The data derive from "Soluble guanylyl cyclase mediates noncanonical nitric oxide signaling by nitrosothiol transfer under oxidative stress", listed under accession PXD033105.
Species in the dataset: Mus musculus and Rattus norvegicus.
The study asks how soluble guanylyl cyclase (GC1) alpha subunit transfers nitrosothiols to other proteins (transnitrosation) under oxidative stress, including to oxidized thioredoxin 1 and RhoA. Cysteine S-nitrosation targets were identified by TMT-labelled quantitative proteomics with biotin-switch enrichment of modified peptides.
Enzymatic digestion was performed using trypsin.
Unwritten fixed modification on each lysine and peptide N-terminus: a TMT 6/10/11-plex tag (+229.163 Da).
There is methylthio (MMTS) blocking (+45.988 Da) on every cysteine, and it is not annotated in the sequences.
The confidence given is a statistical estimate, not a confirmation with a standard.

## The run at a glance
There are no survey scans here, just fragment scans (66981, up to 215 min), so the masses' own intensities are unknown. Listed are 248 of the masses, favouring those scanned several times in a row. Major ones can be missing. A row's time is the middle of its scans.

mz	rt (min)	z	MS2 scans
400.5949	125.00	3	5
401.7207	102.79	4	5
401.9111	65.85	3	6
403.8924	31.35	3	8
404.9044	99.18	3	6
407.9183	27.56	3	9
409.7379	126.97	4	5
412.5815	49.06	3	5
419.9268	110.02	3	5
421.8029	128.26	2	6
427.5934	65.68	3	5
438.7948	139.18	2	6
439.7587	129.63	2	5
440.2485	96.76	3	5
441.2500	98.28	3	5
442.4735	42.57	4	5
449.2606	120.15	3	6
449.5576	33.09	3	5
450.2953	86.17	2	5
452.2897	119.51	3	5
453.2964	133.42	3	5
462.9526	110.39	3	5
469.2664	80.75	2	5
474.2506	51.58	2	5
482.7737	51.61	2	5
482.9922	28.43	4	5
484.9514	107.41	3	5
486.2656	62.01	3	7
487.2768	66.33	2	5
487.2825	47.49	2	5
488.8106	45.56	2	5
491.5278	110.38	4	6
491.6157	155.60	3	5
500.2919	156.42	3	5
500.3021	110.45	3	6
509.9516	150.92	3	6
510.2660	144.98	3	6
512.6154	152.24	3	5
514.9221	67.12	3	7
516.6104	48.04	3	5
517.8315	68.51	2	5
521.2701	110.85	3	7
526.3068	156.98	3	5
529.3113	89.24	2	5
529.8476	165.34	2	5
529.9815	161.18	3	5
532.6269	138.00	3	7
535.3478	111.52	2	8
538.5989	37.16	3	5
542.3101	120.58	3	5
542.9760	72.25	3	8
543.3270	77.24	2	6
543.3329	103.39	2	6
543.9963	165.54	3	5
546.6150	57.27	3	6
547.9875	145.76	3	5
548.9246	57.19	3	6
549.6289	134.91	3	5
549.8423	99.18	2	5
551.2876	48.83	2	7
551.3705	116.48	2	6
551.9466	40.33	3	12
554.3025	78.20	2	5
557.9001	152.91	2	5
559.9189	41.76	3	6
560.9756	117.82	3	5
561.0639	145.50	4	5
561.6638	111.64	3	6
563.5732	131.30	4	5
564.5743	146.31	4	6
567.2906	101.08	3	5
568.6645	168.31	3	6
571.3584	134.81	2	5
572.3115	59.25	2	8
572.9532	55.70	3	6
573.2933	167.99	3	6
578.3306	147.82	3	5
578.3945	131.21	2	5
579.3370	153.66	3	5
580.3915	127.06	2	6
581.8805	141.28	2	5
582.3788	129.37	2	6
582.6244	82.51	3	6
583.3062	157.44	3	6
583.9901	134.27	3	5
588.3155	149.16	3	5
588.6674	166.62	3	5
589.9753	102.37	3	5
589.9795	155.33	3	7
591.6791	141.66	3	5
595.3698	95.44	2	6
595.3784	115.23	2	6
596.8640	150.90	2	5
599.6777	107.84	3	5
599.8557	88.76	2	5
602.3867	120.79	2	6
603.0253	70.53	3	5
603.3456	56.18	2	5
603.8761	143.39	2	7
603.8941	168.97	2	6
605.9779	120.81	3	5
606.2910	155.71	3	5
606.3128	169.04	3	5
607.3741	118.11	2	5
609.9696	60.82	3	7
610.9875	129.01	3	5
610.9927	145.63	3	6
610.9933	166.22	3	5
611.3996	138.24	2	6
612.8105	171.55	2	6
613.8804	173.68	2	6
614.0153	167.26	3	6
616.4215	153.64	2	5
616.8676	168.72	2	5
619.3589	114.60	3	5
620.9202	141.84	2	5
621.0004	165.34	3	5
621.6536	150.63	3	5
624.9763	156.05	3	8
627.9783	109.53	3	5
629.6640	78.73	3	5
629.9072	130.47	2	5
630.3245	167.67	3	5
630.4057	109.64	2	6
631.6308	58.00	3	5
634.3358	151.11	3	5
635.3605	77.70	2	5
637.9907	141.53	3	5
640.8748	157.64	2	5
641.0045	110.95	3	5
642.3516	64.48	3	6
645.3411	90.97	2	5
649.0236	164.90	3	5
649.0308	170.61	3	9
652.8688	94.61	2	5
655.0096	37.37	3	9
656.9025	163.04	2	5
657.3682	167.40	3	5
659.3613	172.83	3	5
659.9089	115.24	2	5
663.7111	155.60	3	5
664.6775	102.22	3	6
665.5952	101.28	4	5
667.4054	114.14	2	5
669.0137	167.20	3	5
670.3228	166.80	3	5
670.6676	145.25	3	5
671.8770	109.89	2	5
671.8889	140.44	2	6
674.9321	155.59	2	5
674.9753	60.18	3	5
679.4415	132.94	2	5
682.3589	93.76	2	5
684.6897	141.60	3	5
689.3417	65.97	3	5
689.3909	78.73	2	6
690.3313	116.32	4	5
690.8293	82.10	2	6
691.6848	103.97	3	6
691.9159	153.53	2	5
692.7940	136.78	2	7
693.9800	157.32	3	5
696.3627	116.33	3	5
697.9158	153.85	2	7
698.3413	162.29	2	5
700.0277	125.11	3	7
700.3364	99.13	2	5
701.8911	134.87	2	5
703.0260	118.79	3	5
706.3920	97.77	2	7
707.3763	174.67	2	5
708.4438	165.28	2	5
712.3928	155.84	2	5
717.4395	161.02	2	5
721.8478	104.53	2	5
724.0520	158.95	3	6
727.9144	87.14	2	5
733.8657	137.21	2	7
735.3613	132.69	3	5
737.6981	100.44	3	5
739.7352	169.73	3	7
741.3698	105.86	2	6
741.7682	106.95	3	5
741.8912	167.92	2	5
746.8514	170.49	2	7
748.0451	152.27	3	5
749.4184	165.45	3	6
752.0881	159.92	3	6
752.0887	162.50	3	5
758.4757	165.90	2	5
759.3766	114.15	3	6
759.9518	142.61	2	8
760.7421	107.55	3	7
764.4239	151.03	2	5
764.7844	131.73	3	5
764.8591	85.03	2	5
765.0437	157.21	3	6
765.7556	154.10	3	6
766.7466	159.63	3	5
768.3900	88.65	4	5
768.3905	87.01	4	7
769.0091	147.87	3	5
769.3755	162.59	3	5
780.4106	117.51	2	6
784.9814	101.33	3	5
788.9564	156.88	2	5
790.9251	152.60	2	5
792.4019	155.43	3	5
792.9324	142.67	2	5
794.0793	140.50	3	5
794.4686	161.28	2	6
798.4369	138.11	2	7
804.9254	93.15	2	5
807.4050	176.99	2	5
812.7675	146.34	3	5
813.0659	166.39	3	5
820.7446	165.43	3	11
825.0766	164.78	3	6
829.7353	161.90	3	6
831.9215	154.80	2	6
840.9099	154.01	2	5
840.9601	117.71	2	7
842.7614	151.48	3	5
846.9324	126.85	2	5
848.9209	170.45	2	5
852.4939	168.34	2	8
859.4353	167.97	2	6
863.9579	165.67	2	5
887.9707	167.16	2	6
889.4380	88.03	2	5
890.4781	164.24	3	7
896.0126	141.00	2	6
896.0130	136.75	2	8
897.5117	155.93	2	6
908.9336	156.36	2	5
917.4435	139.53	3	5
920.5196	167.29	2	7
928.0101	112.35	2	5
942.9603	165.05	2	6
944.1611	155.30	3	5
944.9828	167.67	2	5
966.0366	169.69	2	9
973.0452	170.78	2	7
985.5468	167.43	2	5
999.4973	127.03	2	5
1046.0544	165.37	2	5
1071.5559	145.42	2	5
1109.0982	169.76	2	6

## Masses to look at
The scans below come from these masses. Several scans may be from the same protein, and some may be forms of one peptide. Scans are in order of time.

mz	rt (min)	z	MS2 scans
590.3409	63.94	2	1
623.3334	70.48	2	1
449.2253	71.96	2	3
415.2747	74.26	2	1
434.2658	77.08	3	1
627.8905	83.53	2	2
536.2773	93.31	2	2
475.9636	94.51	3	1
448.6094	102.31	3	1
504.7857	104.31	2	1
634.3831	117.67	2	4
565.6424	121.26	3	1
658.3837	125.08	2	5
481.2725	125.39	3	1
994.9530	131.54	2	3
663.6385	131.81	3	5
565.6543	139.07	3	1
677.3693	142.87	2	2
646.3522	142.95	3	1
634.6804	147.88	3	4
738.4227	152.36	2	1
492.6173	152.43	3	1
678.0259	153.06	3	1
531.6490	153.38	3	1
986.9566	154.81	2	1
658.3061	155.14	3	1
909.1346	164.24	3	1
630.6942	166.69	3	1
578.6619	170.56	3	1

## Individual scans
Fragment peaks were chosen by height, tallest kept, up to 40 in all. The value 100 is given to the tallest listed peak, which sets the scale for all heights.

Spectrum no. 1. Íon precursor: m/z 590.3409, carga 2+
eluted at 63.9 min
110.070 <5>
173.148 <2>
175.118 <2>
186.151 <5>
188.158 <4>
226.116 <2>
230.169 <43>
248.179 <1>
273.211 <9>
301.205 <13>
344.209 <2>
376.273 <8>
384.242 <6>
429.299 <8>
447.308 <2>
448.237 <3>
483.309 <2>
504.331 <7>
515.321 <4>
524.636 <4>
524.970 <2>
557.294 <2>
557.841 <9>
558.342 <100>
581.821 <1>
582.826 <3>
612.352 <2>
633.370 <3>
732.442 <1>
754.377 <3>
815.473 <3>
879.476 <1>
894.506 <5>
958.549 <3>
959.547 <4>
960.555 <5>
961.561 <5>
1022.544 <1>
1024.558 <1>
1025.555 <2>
Ion assignments:
m/z 230.169: intact tag
m/z 273.211: a1
m/z 301.205: b1
m/z 376.273: y1
m/z 384.242: b2-64
m/z 429.299: y2-18
m/z 447.308: y2
m/z 448.237: b2
m/z 483.309: b3-64
m/z 504.331: y3
m/z 558.342: precursor-64^2+
m/z 581.821: precursor-17^2+
m/z 612.352: b4-64
m/z 633.370: y4
m/z 732.442: y5
m/z 815.473: y6-64
m/z 879.476: y6
Possible sequences:
  AM(ox)VEGAK (almost certain, 99%)
From: Vascular endothelial growth factor receptor 3 (Flt4, Q91ZT1, Rattus norvegicus)

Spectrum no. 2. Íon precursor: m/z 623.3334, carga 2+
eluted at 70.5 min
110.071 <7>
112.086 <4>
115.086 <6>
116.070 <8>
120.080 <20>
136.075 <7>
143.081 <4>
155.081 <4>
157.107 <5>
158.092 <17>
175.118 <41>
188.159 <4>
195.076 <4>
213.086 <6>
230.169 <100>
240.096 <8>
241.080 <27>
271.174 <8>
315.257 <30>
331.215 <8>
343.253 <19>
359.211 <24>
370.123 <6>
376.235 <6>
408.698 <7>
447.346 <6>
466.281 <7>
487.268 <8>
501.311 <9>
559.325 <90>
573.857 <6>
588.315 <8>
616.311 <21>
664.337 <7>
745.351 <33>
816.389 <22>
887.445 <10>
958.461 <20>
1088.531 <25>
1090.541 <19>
Ion assignments:
m/z 112.086: imm(R-17)
m/z 157.107: y1-18
m/z 158.092: y1-17
m/z 175.118: y1
m/z 230.169: intact tag
m/z 271.174: y2-17
m/z 331.215: a1
m/z 359.211: b1
m/z 487.268: b2
m/z 501.311: y5
m/z 588.315: a3
m/z 616.311: b3
m/z 745.351: b4
m/z 816.389: b5
m/z 887.445: y8
m/z 958.461: b7
Possible sequences:
  EQEEAAALR (almost certain, 99%)
From: Exocyst complex component 8 (Exoc8, O54924, Rattus norvegicus)

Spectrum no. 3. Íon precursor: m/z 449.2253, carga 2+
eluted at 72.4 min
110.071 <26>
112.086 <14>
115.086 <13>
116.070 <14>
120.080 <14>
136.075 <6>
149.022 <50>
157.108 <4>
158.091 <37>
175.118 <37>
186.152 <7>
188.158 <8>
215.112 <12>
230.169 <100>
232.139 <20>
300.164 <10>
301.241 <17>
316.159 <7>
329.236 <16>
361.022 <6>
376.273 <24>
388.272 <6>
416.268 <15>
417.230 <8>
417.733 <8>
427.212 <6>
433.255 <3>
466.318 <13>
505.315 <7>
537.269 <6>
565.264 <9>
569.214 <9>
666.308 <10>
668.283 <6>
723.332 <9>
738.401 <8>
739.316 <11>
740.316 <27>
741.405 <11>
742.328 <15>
Ion assignments: none
Possible sequences: unidentified

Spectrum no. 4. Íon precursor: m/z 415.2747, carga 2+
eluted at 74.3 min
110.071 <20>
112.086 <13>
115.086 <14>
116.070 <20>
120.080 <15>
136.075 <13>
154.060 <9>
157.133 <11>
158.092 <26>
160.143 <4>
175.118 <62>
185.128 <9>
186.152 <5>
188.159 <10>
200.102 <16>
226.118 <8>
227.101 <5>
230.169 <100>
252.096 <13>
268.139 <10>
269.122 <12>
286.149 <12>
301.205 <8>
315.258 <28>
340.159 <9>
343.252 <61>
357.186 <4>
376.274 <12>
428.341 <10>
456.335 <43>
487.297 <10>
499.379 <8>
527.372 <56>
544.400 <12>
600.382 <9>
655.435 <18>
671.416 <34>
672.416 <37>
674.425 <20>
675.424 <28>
Ion assignments: none
Possible sequences: no peptide assigned

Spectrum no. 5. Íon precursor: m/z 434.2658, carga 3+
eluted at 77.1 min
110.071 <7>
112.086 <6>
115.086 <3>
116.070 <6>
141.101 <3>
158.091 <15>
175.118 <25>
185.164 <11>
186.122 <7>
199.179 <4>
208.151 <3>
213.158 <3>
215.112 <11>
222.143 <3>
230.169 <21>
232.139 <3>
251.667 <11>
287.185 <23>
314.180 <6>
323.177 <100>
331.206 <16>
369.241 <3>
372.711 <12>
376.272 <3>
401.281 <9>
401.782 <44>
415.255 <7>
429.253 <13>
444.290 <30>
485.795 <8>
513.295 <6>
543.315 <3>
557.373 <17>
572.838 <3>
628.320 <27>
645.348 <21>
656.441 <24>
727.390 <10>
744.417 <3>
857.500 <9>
Ion assignments:
m/z 112.086: imm(R-17)
m/z 158.091: y1-17
m/z 175.118: y1
m/z 185.164: internal VI-28
m/z 213.158: internal VI
m/z 215.112: y2-17
m/z 230.169: intact tag
m/z 232.139: y2
m/z 314.180: y3-17
m/z 323.177: b4^2+
m/z 331.206: y3
m/z 372.711: b5^2+
m/z 429.253: b6^2+
m/z 444.290: y4
m/z 485.795: b7^2+
m/z 513.295: b3-17
m/z 557.373: y5
m/z 628.320: b4-17
m/z 645.348: b4
m/z 656.441: y6
m/z 727.390: b5-17
m/z 744.417: b5
m/z 857.500: b6
Possible sequences:
  RGSDVIIVGR (almost certain, 99%)
From: Uridine 5'-monophosphate synthase (Umps, P13439, Mus musculus)

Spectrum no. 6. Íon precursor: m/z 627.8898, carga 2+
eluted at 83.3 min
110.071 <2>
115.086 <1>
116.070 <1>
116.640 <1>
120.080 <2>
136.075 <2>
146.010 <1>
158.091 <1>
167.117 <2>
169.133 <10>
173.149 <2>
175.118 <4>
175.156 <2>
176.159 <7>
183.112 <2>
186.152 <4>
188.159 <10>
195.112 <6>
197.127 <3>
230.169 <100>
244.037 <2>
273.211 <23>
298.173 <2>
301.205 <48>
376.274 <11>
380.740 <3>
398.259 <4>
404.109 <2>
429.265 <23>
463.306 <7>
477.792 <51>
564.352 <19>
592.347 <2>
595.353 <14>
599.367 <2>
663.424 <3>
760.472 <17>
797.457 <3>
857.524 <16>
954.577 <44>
Ion assignments:
m/z 167.117: internal PP-28
m/z 169.133: internal PV-28
m/z 195.112: internal PP
m/z 197.127: internal PV
m/z 230.169: intact tag
m/z 273.211: a1
m/z 298.173: internal PVT
m/z 301.205: b1
m/z 376.274: y1
m/z 380.740: y5^2+
m/z 398.259: b2
m/z 429.265: y6^2+
m/z 463.306: y2
m/z 477.792: y7^2+
m/z 564.352: y3
m/z 663.424: y4
m/z 760.472: y5
m/z 857.524: y6
m/z 954.577: y7
Possible sequences:
  APPPVTSK (almost certain, 99%)
From: Exocyst complex component 8 (Exoc8, O54924, Rattus norvegicus)

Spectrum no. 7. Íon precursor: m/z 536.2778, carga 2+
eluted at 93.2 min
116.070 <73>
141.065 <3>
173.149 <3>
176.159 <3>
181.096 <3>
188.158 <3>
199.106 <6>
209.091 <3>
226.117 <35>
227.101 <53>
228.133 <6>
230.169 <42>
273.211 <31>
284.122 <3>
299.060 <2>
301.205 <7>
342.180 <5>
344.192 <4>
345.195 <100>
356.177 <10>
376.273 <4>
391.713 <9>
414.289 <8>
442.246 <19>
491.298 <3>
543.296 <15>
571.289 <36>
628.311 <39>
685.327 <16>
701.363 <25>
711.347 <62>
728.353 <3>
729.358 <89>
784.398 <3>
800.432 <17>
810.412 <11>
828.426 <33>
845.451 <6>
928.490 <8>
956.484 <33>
Ion assignments:
m/z 116.070: y1
m/z 226.117: y2-18
m/z 227.101: y2-17
m/z 228.133: internal VQ
m/z 230.169: intact tag
m/z 284.122: internal PEG
m/z 345.195: b1
m/z 442.246: b2
m/z 543.296: a3
m/z 571.289: b3
m/z 628.311: b4
m/z 701.363: a5
m/z 711.347: b5-18
m/z 729.358: b5
m/z 800.432: a6
m/z 810.412: b6-18
m/z 828.426: b6
m/z 928.490: a7
m/z 956.484: b7
Possible sequences:
  DPEGTVQP (almost certain, 99%)
From: Cysteine-rich protein 2 (Crip2, P36201, Rattus norvegicus)

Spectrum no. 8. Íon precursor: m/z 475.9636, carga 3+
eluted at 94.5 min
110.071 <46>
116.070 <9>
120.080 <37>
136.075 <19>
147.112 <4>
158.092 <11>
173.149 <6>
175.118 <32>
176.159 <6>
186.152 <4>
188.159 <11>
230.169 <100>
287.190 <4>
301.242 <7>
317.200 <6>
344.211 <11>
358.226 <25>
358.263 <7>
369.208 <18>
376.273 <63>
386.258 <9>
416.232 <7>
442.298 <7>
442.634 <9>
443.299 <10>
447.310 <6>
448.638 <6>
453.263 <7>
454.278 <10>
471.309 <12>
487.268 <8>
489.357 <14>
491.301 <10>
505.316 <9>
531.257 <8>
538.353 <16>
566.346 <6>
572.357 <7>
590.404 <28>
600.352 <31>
Ion assignments:
m/z 110.071: imm(H)
m/z 230.169: intact tag
m/z 287.190: y3-17^2+
m/z 358.226: b1
m/z 358.263: y1-18
m/z 369.208: b4^2+
m/z 376.273: y1
m/z 454.278: b2-17
m/z 471.309: b2
m/z 489.357: y2
m/z 572.357: a3
m/z 590.404: y3
m/z 600.352: b3
Possible sequences:
  QLEHVTIK (almost certain, 99%)
From: Laforin (Epm2a, Q91XQ2, Rattus norvegicus)

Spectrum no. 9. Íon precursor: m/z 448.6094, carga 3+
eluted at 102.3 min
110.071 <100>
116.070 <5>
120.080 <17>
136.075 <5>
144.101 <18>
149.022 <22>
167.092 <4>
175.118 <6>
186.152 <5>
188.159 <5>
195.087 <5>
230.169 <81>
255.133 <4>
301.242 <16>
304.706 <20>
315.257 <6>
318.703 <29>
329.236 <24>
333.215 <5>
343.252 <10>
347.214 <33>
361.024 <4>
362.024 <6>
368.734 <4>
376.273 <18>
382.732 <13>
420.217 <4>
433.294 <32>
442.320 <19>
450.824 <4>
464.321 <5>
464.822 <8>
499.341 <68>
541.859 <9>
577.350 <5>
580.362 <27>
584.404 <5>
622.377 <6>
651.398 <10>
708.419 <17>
Ion assignments:
m/z 110.071: imm(H)
m/z 120.080: imm(F)
m/z 167.092: internal GH-28
m/z 195.087: internal GH
m/z 230.169: intact tag
m/z 301.242: a1
m/z 318.703: b4^2+
m/z 329.236: b1
m/z 347.214: b5^2+
m/z 376.273: y1
m/z 382.732: b6^2+
m/z 433.294: y2
m/z 442.320: b2
m/z 499.341: b3
m/z 580.362: y3
m/z 651.398: y4
m/z 708.419: y5
Possible sequences:
  VLGHGAFGK (almost certain, 99%)
From: Vascular endothelial growth factor receptor 3 (Flt4, Q91ZT1, Rattus norvegicus)

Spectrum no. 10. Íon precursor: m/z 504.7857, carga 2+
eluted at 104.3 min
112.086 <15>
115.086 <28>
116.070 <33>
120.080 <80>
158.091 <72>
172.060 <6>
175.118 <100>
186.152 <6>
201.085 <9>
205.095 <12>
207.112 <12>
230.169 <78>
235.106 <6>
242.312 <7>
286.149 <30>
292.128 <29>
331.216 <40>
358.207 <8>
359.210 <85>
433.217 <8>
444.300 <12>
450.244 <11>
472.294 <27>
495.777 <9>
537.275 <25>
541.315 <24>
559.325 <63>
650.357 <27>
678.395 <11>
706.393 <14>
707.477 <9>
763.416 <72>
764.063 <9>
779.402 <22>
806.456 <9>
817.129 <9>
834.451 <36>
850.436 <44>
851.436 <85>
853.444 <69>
Ion assignments:
m/z 112.086: imm(R-17)
m/z 120.080: imm(F)
m/z 158.091: y1-17
m/z 175.118: y1
m/z 205.095: internal FG
m/z 207.112: internal SF-28
m/z 230.169: intact tag
m/z 235.106: internal SF
m/z 286.149: y3-17
m/z 292.128: internal SFG
m/z 331.216: a1
m/z 359.210: b1
m/z 433.217: y4-17
m/z 444.300: a2
m/z 450.244: y4
m/z 472.294: b2
m/z 495.777: precursor-18^2+
m/z 537.275: y5
m/z 541.315: b3-18
m/z 559.325: b3
m/z 650.357: y6
m/z 678.395: a4
m/z 706.393: b4
m/z 763.416: b5
m/z 806.456: a6
m/z 834.451: b6
Possible sequences:
  ELSFGAR (almost certain, 99%)
From: Uridine 5'-monophosphate synthase (Umps, P13439, Mus musculus)

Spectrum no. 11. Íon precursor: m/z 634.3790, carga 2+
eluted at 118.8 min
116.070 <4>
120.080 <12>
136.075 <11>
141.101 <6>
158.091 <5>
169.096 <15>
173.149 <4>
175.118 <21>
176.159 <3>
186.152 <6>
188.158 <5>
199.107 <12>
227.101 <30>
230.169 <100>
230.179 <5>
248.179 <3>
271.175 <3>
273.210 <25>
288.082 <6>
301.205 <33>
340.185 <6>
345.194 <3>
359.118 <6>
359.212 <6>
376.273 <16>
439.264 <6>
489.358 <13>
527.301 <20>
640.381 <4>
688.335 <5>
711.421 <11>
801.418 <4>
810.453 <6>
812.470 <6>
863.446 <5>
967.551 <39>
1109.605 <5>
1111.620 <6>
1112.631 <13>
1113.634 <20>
Ion assignments:
m/z 158.091: y1-17
m/z 175.118: y1
m/z 230.169: intact tag
m/z 271.175: y2-17
m/z 273.210: a1
m/z 301.205: b1
m/z 340.185: internal PEL
m/z 439.264: y4-17
m/z 527.301: b3
m/z 640.381: b4
m/z 711.421: b5
m/z 812.470: b6
m/z 967.551: y9
Possible sequences:
  APELATPAIR (almost certain, 99%)
From: Vascular endothelial growth factor receptor 3 (Flt4, Q91ZT1, Rattus norvegicus)

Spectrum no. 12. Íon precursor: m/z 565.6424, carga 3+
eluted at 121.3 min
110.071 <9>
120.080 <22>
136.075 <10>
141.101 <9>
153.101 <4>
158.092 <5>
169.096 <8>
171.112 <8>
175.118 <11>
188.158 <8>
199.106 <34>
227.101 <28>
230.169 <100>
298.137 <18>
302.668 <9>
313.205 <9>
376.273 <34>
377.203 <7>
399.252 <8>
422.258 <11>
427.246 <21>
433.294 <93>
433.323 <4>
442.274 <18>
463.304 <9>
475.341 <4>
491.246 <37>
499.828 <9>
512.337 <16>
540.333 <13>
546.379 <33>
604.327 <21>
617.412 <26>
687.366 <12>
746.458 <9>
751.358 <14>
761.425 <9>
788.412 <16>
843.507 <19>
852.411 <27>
Ion assignments:
m/z 171.112: internal LG
m/z 199.106: internal TP
m/z 227.101: internal PE
m/z 230.169: intact tag
m/z 298.137: internal PEA
m/z 376.273: y1
m/z 377.203: b1
m/z 422.258: y6^2+
m/z 427.246: b2-64
m/z 433.294: y2
m/z 491.246: b2
m/z 540.333: b3-64
m/z 546.379: y3
m/z 604.327: b3
m/z 617.412: y4
m/z 687.366: b4-64
m/z 746.458: y5
m/z 751.358: b4
m/z 788.412: b5-64
m/z 843.507: y6
m/z 852.411: b5
Possible sequences:
  M(ox)NLM(ox)TPEALGK (almost certain, 99%)
From: Exocyst complex component 8 (Exoc8, O54924, Rattus norvegicus)

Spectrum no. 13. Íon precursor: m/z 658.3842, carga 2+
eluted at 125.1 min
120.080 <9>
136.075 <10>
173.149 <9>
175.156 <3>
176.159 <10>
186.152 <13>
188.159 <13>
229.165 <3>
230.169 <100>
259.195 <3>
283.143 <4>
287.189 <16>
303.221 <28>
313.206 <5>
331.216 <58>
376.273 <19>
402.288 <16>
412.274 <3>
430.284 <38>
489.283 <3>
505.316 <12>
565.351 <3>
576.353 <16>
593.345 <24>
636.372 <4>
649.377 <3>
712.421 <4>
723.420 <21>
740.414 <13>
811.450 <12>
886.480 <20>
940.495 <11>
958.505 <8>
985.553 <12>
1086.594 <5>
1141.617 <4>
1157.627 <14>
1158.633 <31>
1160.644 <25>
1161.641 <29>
Ion assignments:
m/z 120.080: imm(F)
m/z 136.075: imm(Y)
m/z 230.169: intact tag
m/z 303.221: a1
m/z 331.216: b1
m/z 376.273: y1
m/z 402.288: a2
m/z 412.274: b2-18
m/z 430.284: b2
m/z 505.316: y2
m/z 565.351: a3
m/z 576.353: y3
m/z 593.345: b3
m/z 649.377: precursor-18^2+
m/z 712.421: a4
m/z 723.420: y4
m/z 740.414: b4
m/z 811.450: b5
m/z 886.480: y5
m/z 940.495: b6
m/z 985.553: y6
Possible sequences:
  TVYFAEK (almost certain, 99%)
From: Cysteine-rich protein 2 (Crip2, P36201, Rattus norvegicus)

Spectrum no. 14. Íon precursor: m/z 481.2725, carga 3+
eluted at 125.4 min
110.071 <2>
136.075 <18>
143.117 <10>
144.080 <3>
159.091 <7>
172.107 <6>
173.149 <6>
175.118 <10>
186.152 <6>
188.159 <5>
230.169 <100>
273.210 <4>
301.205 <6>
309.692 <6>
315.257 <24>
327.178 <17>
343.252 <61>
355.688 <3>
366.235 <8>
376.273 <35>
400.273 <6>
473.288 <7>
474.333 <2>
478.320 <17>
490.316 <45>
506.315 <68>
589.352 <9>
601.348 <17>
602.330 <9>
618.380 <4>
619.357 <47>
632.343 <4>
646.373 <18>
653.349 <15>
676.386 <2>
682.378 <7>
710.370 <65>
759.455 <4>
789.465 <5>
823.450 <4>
Ion assignments:
m/z 136.075: imm(Y)
m/z 230.169: intact tag
m/z 315.257: a1
m/z 343.252: b1
m/z 376.273: y1
m/z 473.288: y2-17
m/z 478.320: a2
m/z 490.316: y2
m/z 506.315: b2
m/z 589.352: b3-64
m/z 601.348: y3-18
m/z 602.330: y3-17
m/z 619.357: y3
m/z 646.373: b4-64
m/z 653.349: b3
m/z 682.378: a4
m/z 710.370: b4
m/z 759.455: b5-64
m/z 789.465: y5
m/z 823.450: b5
Possible sequences:
  LYM(ox)GLENK (almost certain, 99%)
From: N-lysine methyltransferase SMYD2 (Smyd2, Q7M6Z3, Rattus norvegicus)

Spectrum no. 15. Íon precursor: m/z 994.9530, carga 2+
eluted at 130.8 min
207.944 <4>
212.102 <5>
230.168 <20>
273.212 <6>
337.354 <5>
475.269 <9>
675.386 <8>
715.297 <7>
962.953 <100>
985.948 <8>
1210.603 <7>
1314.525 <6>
Ion assignments:
m/z 230.168: intact tag
m/z 273.212: a1
m/z 475.269: b3
m/z 675.386: b5
m/z 715.297: y6-64
m/z 962.953: precursor-64^2+
m/z 985.948: precursor-18^2+
m/z 1210.603: b10
m/z 1314.525: y11
Possible sequences:
  ASSVTTFTGEPNM(ox)CPR (about even, 60%)
From: Cysteine-rich protein 2 (Crip2, P36201, Rattus norvegicus), if the peptide is right

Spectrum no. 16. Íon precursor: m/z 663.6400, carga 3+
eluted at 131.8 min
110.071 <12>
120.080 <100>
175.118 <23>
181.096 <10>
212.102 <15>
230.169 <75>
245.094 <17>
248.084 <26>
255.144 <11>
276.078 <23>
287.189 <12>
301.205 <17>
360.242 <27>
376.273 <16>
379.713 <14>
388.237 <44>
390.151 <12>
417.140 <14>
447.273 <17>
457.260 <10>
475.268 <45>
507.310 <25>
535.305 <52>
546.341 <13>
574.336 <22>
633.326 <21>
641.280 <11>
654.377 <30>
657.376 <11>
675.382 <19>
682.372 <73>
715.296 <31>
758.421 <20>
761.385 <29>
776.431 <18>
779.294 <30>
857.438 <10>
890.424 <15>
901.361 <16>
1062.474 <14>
Ion assignments:
m/z 120.080: imm(F)
m/z 175.118: y1
m/z 212.102: internal PN
m/z 230.169: intact tag
m/z 255.144: y2-17
m/z 301.205: b1
m/z 360.242: a2
m/z 388.237: b2
m/z 390.151: y6^2+
m/z 447.273: a3
m/z 457.260: b3-18
m/z 475.268: b3
m/z 546.341: a4
m/z 574.336: b4
m/z 657.376: b5-18
m/z 675.382: b5
m/z 715.296: y6-64
m/z 758.421: b6-18
m/z 776.431: b6
m/z 779.294: y6
m/z 901.361: y8-64
Possible sequences:
  ASSVTTFTGEPNM(ox)CPR (almost certain, 99%)
From: Cysteine-rich protein 2 (Crip2, P36201, Rattus norvegicus)

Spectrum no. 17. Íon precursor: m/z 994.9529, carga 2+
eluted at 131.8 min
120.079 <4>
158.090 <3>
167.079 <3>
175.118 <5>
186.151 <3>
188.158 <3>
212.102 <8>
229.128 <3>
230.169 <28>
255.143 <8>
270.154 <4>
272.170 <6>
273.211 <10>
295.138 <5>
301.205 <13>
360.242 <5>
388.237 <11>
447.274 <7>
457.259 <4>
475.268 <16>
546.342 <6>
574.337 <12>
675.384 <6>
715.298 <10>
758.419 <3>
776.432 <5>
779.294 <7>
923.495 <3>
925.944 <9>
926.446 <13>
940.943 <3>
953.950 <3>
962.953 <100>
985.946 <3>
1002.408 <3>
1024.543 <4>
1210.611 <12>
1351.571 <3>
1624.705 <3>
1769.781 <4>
Same neutral mass as scan 16, at another charge and at about the same time. Recurring here: that scan's b1, b2, b3, b4, b5, b6, y1 and y6.
Ion assignments:
m/z 120.079: imm(F)
m/z 158.090: y1-17
m/z 175.118: y1
m/z 212.102: internal PN
m/z 230.169: intact tag
m/z 255.143: y2-17
m/z 272.170: y2
m/z 273.211: a1
m/z 301.205: b1
m/z 360.242: a2
m/z 388.237: b2
m/z 447.274: a3
m/z 457.259: b3-18
m/z 475.268: b3
m/z 546.342: a4
m/z 574.337: b4
m/z 675.384: b5
m/z 715.298: y6-64
m/z 758.419: b6-18
m/z 776.432: b6
m/z 779.294: y6
m/z 923.495: b7
m/z 962.953: precursor-64^2+
m/z 985.946: precursor-18^2+
m/z 1002.408: y9-64
m/z 1024.543: b8
m/z 1210.611: b10
m/z 1351.571: y12-64
m/z 1624.705: y15-64
Possible sequences:
  ASSVTTFTGEPNM(ox)CPR (almost certain, 99%)
From: Cysteine-rich protein 2 (Crip2, P36201, Rattus norvegicus)

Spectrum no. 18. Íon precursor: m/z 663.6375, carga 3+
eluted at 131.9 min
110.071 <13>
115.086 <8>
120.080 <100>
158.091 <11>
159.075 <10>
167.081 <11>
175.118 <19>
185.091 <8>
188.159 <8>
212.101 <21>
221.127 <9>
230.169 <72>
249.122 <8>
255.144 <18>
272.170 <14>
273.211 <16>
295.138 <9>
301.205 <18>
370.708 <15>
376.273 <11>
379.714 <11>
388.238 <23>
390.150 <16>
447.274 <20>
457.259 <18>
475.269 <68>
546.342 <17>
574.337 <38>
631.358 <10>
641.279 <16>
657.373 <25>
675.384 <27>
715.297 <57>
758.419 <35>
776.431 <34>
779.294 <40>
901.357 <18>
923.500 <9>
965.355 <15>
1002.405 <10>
Same neutral mass as scan 17, at another charge and at about the same time. Shared peaks include scan 17's b3, b4, b5, b6, b7, y1, y2 and y6.
Ion assignments:
m/z 120.080: imm(F)
m/z 158.091: y1-17
m/z 159.075: internal TG
m/z 175.118: y1
m/z 212.101: internal PN
m/z 221.127: internal TF-28
m/z 230.169: intact tag
m/z 249.122: internal TF
m/z 255.144: y2-17
m/z 272.170: y2
m/z 273.211: a1
m/z 301.205: b1
m/z 388.238: b2
m/z 390.150: y6^2+
m/z 447.274: a3
m/z 457.259: b3-18
m/z 475.269: b3
m/z 546.342: a4
m/z 574.337: b4
m/z 657.373: b5-18
m/z 675.384: b5
m/z 715.297: y6-64
m/z 758.419: b6-18
m/z 776.431: b6
m/z 779.294: y6
m/z 901.357: y8-64
m/z 923.500: b7
m/z 965.355: y8
m/z 1002.405: y9-64
Possible sequences:
  ASSVTTFTGEPNM(ox)CPR (almost certain, 99%)
From: Cysteine-rich protein 2 (Crip2, P36201, Rattus norvegicus)

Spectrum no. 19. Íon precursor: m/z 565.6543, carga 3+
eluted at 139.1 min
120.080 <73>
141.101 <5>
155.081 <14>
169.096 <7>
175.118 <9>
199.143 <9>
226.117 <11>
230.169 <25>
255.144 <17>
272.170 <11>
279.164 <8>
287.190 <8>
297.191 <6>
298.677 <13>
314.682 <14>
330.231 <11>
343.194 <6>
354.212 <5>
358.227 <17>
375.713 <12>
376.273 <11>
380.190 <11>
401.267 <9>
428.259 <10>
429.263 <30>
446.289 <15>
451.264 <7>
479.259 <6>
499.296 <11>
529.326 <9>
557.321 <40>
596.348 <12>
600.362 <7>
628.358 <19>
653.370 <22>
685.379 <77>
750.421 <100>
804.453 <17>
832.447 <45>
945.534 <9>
Ion assignments:
m/z 120.080: imm(F)
m/z 141.101: internal PA-28
m/z 155.081: internal PG
m/z 169.096: internal PA
m/z 175.118: y1
m/z 226.117: internal GPA
m/z 230.169: intact tag
m/z 255.144: y2-17
m/z 272.170: y2
m/z 287.190: b1
m/z 298.677: y6^2+
m/z 330.231: a2
m/z 354.212: y3-17
m/z 358.227: b2
m/z 375.713: y8^2+
m/z 380.190: internal PGPAG
m/z 401.267: a3
m/z 428.259: y4
m/z 429.263: b3
m/z 479.259: internal PGPAGV
m/z 499.296: y5
m/z 529.326: a4
m/z 557.321: b4
m/z 596.348: y6
m/z 600.362: a5
m/z 628.358: b5
m/z 653.370: y7
m/z 685.379: b6
m/z 750.421: y8
m/z 804.453: a7
m/z 832.447: b7
m/z 945.534: b8
Possible sequences:
  GAAQAGFLPGPAGVPR (almost certain, 99%)
From: Exocyst complex component 8 (Exoc8, O54924, Rattus norvegicus)

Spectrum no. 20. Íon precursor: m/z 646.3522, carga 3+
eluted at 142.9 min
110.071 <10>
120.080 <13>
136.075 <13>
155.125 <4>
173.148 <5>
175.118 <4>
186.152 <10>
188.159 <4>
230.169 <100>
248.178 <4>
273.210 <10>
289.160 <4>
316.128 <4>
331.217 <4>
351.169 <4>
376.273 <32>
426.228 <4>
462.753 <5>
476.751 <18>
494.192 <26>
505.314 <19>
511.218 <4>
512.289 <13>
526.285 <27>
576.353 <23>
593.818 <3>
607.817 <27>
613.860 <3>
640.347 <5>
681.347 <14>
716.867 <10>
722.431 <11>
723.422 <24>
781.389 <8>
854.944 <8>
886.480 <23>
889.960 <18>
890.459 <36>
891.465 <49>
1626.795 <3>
Against scan 13, this peptide measures about 621.28 Da heavier. Shared peaks include that scan's y1, y2, y3, y4 and y5.
Ion assignments:
m/z 120.080: imm(F)
m/z 136.075: imm(Y)
m/z 230.169: intact tag
m/z 351.169: a1
m/z 376.273: y1
m/z 426.228: b3^2+
m/z 476.751: b4^2+
m/z 494.192: b2
m/z 505.314: y2
m/z 511.218: internal YFAE
m/z 526.285: b5^2+
m/z 576.353: y3
m/z 607.817: b6^2+
m/z 640.347: precursor-18^3+
m/z 681.347: b7^2+
m/z 716.867: b8^2+
m/z 722.431: y8^2+
m/z 723.422: y4
m/z 781.389: b9^2+
m/z 886.480: y5
Possible sequences:
  CDKTVYFAEK (almost certain, 99%)
From: Cysteine-rich protein 2 (Crip2, P36201, Rattus norvegicus)

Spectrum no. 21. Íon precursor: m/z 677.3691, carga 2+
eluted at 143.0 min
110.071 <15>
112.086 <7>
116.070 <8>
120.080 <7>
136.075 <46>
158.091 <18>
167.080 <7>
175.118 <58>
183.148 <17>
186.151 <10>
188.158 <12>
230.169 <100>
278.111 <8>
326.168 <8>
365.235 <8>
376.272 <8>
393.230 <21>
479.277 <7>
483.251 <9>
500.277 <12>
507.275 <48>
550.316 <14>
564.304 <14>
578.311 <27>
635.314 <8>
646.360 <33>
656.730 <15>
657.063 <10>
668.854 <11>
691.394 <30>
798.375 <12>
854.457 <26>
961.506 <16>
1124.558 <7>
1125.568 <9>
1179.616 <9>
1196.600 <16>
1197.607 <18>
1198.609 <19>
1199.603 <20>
Ion assignments:
m/z 112.086: imm(R-17)
m/z 136.075: imm(Y)
m/z 158.091: y1-17
m/z 175.118: y1
m/z 230.169: intact tag
m/z 326.168: internal PLD
m/z 365.235: a1
m/z 393.230: b1
m/z 479.277: a2
m/z 483.251: y4-17
m/z 500.277: y4
m/z 507.275: b2
m/z 550.316: a3
m/z 578.311: b3
m/z 668.854: precursor-17^2+
m/z 691.394: b4
m/z 854.457: b5
m/z 961.506: y8
m/z 1179.616: b8
Possible sequences:
  YNALYPLDR (almost certain, 99%)
From: Exocyst complex component 8 (Exoc8, O54924, Rattus norvegicus)

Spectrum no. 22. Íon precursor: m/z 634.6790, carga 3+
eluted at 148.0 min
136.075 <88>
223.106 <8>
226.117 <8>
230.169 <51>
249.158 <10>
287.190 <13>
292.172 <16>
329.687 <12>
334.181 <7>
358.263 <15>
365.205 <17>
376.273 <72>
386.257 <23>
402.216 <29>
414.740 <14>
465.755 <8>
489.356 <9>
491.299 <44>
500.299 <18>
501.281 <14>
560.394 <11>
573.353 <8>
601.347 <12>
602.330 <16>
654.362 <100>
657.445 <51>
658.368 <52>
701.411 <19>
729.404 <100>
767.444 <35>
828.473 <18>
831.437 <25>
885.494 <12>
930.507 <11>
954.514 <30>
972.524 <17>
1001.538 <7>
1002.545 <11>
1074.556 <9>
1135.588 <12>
Ion assignments:
m/z 136.075: imm(Y)
m/z 230.169: intact tag
m/z 287.190: b1
m/z 358.263: a2
m/z 376.273: y1
m/z 386.257: b2
m/z 465.755: y5^2+
m/z 491.299: y2
m/z 500.299: b3
m/z 573.353: a4
m/z 601.347: b4
m/z 654.362: y3
m/z 658.368: b5
m/z 701.411: a6
m/z 729.404: b6
m/z 767.444: y4
m/z 828.473: b7
m/z 885.494: b8
m/z 930.507: y5
m/z 954.514: b9-18
m/z 972.524: b9
m/z 1074.556: y7
m/z 1135.588: b10
Possible sequences:
  GVNTGAVGSYIYDK (almost certain, 99%)
From: Cysteine-rich protein 2 (Crip2, P36201, Rattus norvegicus)
Likely co-fragmented peptide: GDVTTQVALQPALK/3 at m/z 633.71, with b2 402.216, y2 489.356, b3 501.281, y3 560.394, b4 602.330, y4 657.445, b6 831.437, b8 1001.538

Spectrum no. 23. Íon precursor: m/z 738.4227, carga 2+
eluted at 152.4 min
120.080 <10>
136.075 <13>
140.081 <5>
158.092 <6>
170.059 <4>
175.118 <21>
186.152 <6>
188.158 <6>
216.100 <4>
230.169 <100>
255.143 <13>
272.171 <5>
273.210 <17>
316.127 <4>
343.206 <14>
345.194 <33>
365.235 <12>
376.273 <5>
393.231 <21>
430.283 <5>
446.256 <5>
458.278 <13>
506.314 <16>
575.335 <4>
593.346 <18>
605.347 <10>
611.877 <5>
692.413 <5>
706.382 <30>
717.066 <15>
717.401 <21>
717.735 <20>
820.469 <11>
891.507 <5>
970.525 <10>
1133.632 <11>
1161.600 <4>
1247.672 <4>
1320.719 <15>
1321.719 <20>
Ion assignments:
m/z 136.075: imm(Y)
m/z 158.092: y1-17
m/z 175.118: y1
m/z 230.169: intact tag
m/z 255.143: y2-17
m/z 272.171: y2
m/z 343.206: y3
m/z 365.235: a1
m/z 393.231: b1
m/z 506.314: b2
m/z 575.335: b3-18
m/z 593.346: b3
m/z 692.413: b4
m/z 820.469: b5
m/z 891.507: b6
m/z 970.525: y9
m/z 1133.632: b8
Possible sequences:
  YLSVQALEAPR (almost certain, 99%)
From: Vascular endothelial growth factor receptor 3 (Flt4, Q91ZT1, Rattus norvegicus)

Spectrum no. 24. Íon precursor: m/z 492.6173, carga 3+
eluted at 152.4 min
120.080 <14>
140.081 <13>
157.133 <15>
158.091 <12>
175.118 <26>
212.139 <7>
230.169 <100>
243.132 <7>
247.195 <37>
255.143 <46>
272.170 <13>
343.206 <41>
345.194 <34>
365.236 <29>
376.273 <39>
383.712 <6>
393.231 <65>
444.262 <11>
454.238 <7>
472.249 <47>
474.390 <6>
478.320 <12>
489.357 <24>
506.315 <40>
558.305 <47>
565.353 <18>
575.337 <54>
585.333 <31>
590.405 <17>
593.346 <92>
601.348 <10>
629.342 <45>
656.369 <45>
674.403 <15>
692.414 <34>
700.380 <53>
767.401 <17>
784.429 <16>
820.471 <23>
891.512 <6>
Same neutral mass as scan 23, in a different charge state and at about the same time. The peaks in common include that scan's b2, b3, b4, b5, b6, y1, y2 and y3.
Ion assignments:
m/z 158.091: y1-17
m/z 175.118: y1
m/z 230.169: intact tag
m/z 243.132: internal LE
m/z 255.143: y2-17
m/z 272.170: y2
m/z 343.206: y3
m/z 365.236: a1
m/z 383.712: y7-18^2+
m/z 393.231: b1
m/z 454.238: y4-18
m/z 472.249: y4
m/z 478.320: a2
m/z 506.315: b2
m/z 565.353: a3
m/z 575.337: b3-18
m/z 585.333: y5
m/z 593.346: b3
m/z 656.369: y6
m/z 674.403: b4-18
m/z 692.414: b4
m/z 767.401: y7-17
m/z 784.429: y7
m/z 820.471: b5
m/z 891.512: b6
Possible sequences:
  YLSVQALEAPR (almost certain, 99%)
From: Vascular endothelial growth factor receptor 3 (Flt4, Q91ZT1, Rattus norvegicus)

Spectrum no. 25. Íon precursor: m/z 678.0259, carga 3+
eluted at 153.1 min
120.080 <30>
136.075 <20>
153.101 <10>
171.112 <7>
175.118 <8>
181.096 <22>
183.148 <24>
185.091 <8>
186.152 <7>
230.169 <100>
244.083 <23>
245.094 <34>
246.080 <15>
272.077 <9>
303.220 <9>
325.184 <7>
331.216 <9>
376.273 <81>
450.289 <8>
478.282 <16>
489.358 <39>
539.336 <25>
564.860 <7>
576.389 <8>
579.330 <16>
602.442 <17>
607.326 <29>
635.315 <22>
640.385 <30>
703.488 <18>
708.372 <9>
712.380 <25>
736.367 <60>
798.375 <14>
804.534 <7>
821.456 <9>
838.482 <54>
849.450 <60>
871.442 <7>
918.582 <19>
Ion assignments:
m/z 120.080: imm(F)
m/z 136.075: imm(Y)
m/z 230.169: intact tag
m/z 245.094: internal PM(ox)
m/z 303.220: a1
m/z 331.216: b1
m/z 376.273: y1
m/z 450.289: a2
m/z 478.282: b2
m/z 539.336: y2
m/z 579.330: a3
m/z 607.326: b3
m/z 640.385: y3
m/z 708.372: a4
m/z 736.367: b4
m/z 821.456: y5-17
m/z 838.482: y5
m/z 849.450: b5
Possible sequences:
  TFEELPM(ox)TPTTYK (almost certain, 99%)
From: Vascular endothelial growth factor receptor 3 (Flt4, Q91ZT1, Rattus norvegicus)

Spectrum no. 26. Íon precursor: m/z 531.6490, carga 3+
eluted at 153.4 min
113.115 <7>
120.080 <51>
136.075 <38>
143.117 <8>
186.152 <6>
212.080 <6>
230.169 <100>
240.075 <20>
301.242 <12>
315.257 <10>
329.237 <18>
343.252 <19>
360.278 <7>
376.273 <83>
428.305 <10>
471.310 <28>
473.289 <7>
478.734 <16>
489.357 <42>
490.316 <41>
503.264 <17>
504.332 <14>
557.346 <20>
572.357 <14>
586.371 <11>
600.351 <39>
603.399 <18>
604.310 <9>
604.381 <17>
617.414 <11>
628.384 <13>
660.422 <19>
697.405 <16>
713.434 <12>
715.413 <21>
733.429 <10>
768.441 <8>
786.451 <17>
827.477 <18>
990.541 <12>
Ion assignments:
m/z 120.080: imm(F)
m/z 230.169: intact tag
m/z 301.242: a1
m/z 329.237: b1
m/z 376.273: y1
m/z 428.305: b2
m/z 473.289: y2-17
m/z 490.316: y2
m/z 557.346: b3
m/z 586.371: y3-17
m/z 603.399: y3
m/z 628.384: b4
m/z 660.422: y4
m/z 697.405: b5-18
m/z 715.413: b5
m/z 768.441: b6-18
m/z 786.451: b6
m/z 990.541: b8
Possible sequences:
  VVEASAFGINK (almost certain, 99%)
From: Vascular endothelial growth factor receptor 3 (Flt4, Q91ZT1, Rattus norvegicus)

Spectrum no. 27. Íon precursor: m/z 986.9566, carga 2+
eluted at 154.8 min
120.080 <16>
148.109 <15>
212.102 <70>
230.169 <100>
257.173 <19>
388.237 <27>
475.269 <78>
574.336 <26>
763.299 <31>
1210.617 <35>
Compared with scan 18, this peptide measures about 15.99 Da lighter. Recurring here: scan 18's b2, b3 and b4. Moved by the same mass: that scan's y6 to 763.299.
Ion assignments:
m/z 120.080: imm(F)
m/z 212.102: internal PN
m/z 230.169: intact tag
m/z 388.237: b2
m/z 475.269: b3
m/z 574.336: b4
m/z 763.299: y6
m/z 1210.617: b10
Possible sequences:
  ASSVTTFTGEPNMCPR (highly likely, 90%)
From: Cysteine-rich protein 2 (Crip2, P36201, Rattus norvegicus)

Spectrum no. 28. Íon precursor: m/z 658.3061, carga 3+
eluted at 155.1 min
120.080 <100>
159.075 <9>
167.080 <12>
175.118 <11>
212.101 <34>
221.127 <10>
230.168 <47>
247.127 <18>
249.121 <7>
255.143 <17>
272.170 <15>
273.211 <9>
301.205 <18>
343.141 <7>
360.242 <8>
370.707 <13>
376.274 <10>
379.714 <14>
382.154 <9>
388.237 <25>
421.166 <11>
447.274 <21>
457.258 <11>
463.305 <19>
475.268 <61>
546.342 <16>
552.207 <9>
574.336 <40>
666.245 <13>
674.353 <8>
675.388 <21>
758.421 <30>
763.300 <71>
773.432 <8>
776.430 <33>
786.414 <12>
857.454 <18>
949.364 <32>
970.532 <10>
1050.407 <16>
The same neutral mass as scan 27, at another charge and at about the same time. The peaks in common include scan 27's b2, b3, b4 and y6.
Ion assignments:
m/z 120.080: imm(F)
m/z 159.075: internal TG
m/z 175.118: y1
m/z 212.101: internal PN
m/z 221.127: internal TF-28
m/z 230.168: intact tag
m/z 249.121: internal TF
m/z 255.143: y2-17
m/z 272.170: y2
m/z 273.211: a1
m/z 301.205: b1
m/z 343.141: internal PNM
m/z 360.242: a2
m/z 382.154: y6^2+
m/z 388.237: b2
m/z 421.166: y3
m/z 447.274: a3
m/z 457.258: b3-18
m/z 475.268: b3
m/z 546.342: a4
m/z 552.207: y4
m/z 574.336: b4
m/z 666.245: y5
m/z 675.388: b5
m/z 758.421: b6-18
m/z 763.300: y6
m/z 776.430: b6
m/z 949.364: y8
m/z 1050.407: y9
Possible sequences:
  ASSVTTFTGEPNMCPR (almost certain, 99%)
From: Cysteine-rich protein 2 (Crip2, P36201, Rattus norvegicus)

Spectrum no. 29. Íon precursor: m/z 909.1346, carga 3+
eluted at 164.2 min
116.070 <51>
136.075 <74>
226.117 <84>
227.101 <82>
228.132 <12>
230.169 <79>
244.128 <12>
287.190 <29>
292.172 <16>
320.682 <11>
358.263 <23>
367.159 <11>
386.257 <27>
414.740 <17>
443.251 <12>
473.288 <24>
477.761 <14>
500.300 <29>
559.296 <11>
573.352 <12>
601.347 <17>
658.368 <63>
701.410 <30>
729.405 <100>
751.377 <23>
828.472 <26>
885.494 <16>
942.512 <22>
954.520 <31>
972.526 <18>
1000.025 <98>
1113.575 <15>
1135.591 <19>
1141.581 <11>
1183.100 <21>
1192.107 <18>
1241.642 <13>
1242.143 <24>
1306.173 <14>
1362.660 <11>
Compared with scan 22, this peptide measures about 823.37 Da heavier. Recurring here: scan 22's b3, b4, b5, b6, b7, b8, b9 and b10.
Ion assignments:
m/z 116.070: y1
m/z 136.075: imm(Y)
m/z 226.117: y2-18
m/z 227.101: y2-17
m/z 228.132: internal VQ
m/z 230.169: intact tag
m/z 244.128: y2
m/z 287.190: b1
m/z 358.263: a2
m/z 386.257: b2
m/z 473.288: internal DK
m/z 500.300: b3
m/z 573.352: a4
m/z 601.347: b4
m/z 658.368: b5
m/z 701.410: a6
m/z 729.405: b6
m/z 751.377: internal YDKD
m/z 828.472: b7
m/z 885.494: b8
m/z 942.512: b14^2+
m/z 954.520: b9-18
m/z 972.526: b9
m/z 1000.025: b15^2+
m/z 1135.591: b10
m/z 1141.581: b18^2+
m/z 1183.100: b19-18^2+
m/z 1192.107: b19^2+
m/z 1241.642: b20^2+
m/z 1242.143: b20^2+ M+1
Possible sequences:
  GVNTGAVGSYIYDKDPEGTVQP (almost certain, 99%)
From: Cysteine-rich protein 2 (Crip2, P36201, Rattus norvegicus)

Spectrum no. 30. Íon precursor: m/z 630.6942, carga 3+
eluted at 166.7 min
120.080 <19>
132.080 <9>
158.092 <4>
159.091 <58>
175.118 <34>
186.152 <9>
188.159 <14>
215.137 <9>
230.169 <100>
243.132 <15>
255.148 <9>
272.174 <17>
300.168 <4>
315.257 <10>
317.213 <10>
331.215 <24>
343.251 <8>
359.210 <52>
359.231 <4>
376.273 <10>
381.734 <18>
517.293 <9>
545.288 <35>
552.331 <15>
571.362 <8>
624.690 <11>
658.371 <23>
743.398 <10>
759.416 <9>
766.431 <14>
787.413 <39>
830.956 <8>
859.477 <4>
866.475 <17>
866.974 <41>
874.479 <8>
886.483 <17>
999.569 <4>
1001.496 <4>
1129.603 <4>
Ion assignments:
m/z 158.092: y1-17
m/z 159.091: imm(W)
m/z 175.118: y1
m/z 215.137: internal LE-28
m/z 230.169: intact tag
m/z 243.132: internal LE
m/z 272.174: internal WL-28
m/z 300.168: internal WL
m/z 317.213: y3^2+
m/z 331.215: a1
m/z 359.210: b1
m/z 381.734: y4^2+
m/z 517.293: a2
m/z 545.288: b2
m/z 552.331: y7^2+
m/z 624.690: precursor-18^3+
m/z 658.371: b3
m/z 759.416: a4
m/z 766.431: y10^2+
m/z 787.413: b4
m/z 874.479: y5-17
m/z 886.483: b5
m/z 999.569: b6
Possible sequences:
  EWLEVLEETKR (almost certain, 99%)
From: Exocyst complex component 8 (Exoc8, O54924, Rattus norvegicus)

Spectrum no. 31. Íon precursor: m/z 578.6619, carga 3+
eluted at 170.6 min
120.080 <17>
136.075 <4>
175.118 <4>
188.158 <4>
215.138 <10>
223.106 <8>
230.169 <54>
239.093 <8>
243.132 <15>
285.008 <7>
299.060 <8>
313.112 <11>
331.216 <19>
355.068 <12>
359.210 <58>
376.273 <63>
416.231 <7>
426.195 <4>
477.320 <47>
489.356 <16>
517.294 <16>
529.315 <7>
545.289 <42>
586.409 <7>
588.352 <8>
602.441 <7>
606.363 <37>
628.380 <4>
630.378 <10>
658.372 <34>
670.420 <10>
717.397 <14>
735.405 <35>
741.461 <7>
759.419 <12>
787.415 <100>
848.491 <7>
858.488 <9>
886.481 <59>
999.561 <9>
Relative to scan 30, this peptide measures about 156.10 Da lighter. The peaks in common include that scan's b1, b2, b3, b4, b5 and b6.
Ion assignments:
m/z 215.138: internal LE-28
m/z 230.169: intact tag
m/z 243.132: internal LE
m/z 331.216: a1
m/z 359.210: b1
m/z 376.273: y1
m/z 416.231: y5-17^2+
m/z 477.320: y2
m/z 517.294: a2
m/z 545.289: b2
m/z 588.352: y3-18
m/z 606.363: y3
m/z 630.378: a3
m/z 658.372: b3
m/z 717.397: y4-18
m/z 735.405: y4
m/z 759.419: a4
m/z 787.415: b4
m/z 848.491: y5
m/z 858.488: a5
m/z 886.481: b5
m/z 999.561: b6
Possible sequences:
  EWLEVLEETK (almost certain, 99%)
From: Exocyst complex component 8 (Exoc8, O54924, Rattus norvegicus)

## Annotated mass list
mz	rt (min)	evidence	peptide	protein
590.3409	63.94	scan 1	AM(ox)VEGAK	Flt4
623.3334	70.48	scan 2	EQEEAAALR	Exoc8
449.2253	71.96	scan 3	no label	-
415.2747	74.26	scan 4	no label	-
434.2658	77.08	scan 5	RGSDVIIVGR	Umps
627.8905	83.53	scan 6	APPPVTSK	Exoc8
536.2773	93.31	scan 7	DPEGTVQP	Crip2
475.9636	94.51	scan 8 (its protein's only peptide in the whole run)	QLEHVTIK	Epm2a (rests on one peptide)
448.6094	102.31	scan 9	VLGHGAFGK	Flt4
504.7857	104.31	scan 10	ELSFGAR	Umps
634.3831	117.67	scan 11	APELATPAIR	Flt4
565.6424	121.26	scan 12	M(ox)NLM(ox)TPEALGK	Exoc8
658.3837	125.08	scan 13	TVYFAEK	Crip2
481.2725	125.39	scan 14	LYM(ox)GLENK	Smyd2
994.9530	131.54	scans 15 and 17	ASSVTTFTGEPNM(ox)CPR	Crip2
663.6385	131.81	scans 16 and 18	ASSVTTFTGEPNM(ox)CPR	Crip2
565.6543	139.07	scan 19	GAAQAGFLPGPAGVPR	Exoc8
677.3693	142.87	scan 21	YNALYPLDR	Exoc8
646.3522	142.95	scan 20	CDKTVYFAEK	Crip2
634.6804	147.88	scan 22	GVNTGAVGSYIYDK	Crip2
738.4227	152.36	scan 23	YLSVQALEAPR	Flt4
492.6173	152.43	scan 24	YLSVQALEAPR	Flt4
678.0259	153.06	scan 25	TFEELPM(ox)TPTTYK	Flt4
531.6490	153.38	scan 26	VVEASAFGINK	Flt4
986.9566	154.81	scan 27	ASSVTTFTGEPNMCPR	Crip2
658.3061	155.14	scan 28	ASSVTTFTGEPNMCPR	Crip2
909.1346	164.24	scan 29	GVNTGAVGSYIYDKDPEGTVQP	Crip2
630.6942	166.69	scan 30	EWLEVLEETKR	Exoc8
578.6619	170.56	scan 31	EWLEVLEETK	Exoc8

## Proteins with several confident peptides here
- Scans 1, 9, 11, 23, 24, 25 and 26: 6 peptides of Vascular endothelial growth factor receptor 3 (Flt4, Q91ZT1, Rattus norvegicus). These scans cover residues 669-679, 850-869, 962-968, 1136-1145 and 1254-1266 of its 1363 residues.
- Scans 2, 6, 12, 19, 21, 30 and 31: 7 peptides of Exocyst complex component 8 (Exoc8, O54924, Rattus norvegicus). These scans cover residues 124-139, 218-226, 263-273, 282-298 and 569-579 of its 716 residues.
- Scans 5 and 10: 2 peptides of Uridine 5'-monophosphate synthase (Umps, P13439, Mus musculus). These scans cover residues 224-230 and 442-451 of its 481 residues.
- Scans 7, 13, 16, 17, 18, 20, 22, 27, 28 and 29: 6 peptides of Cysteine-rich protein 2 (Crip2, P36201, Rattus norvegicus). These scans cover residues 8-17, 113-128 and 187-208 of its 208 residues. Scan 15 may belong here too.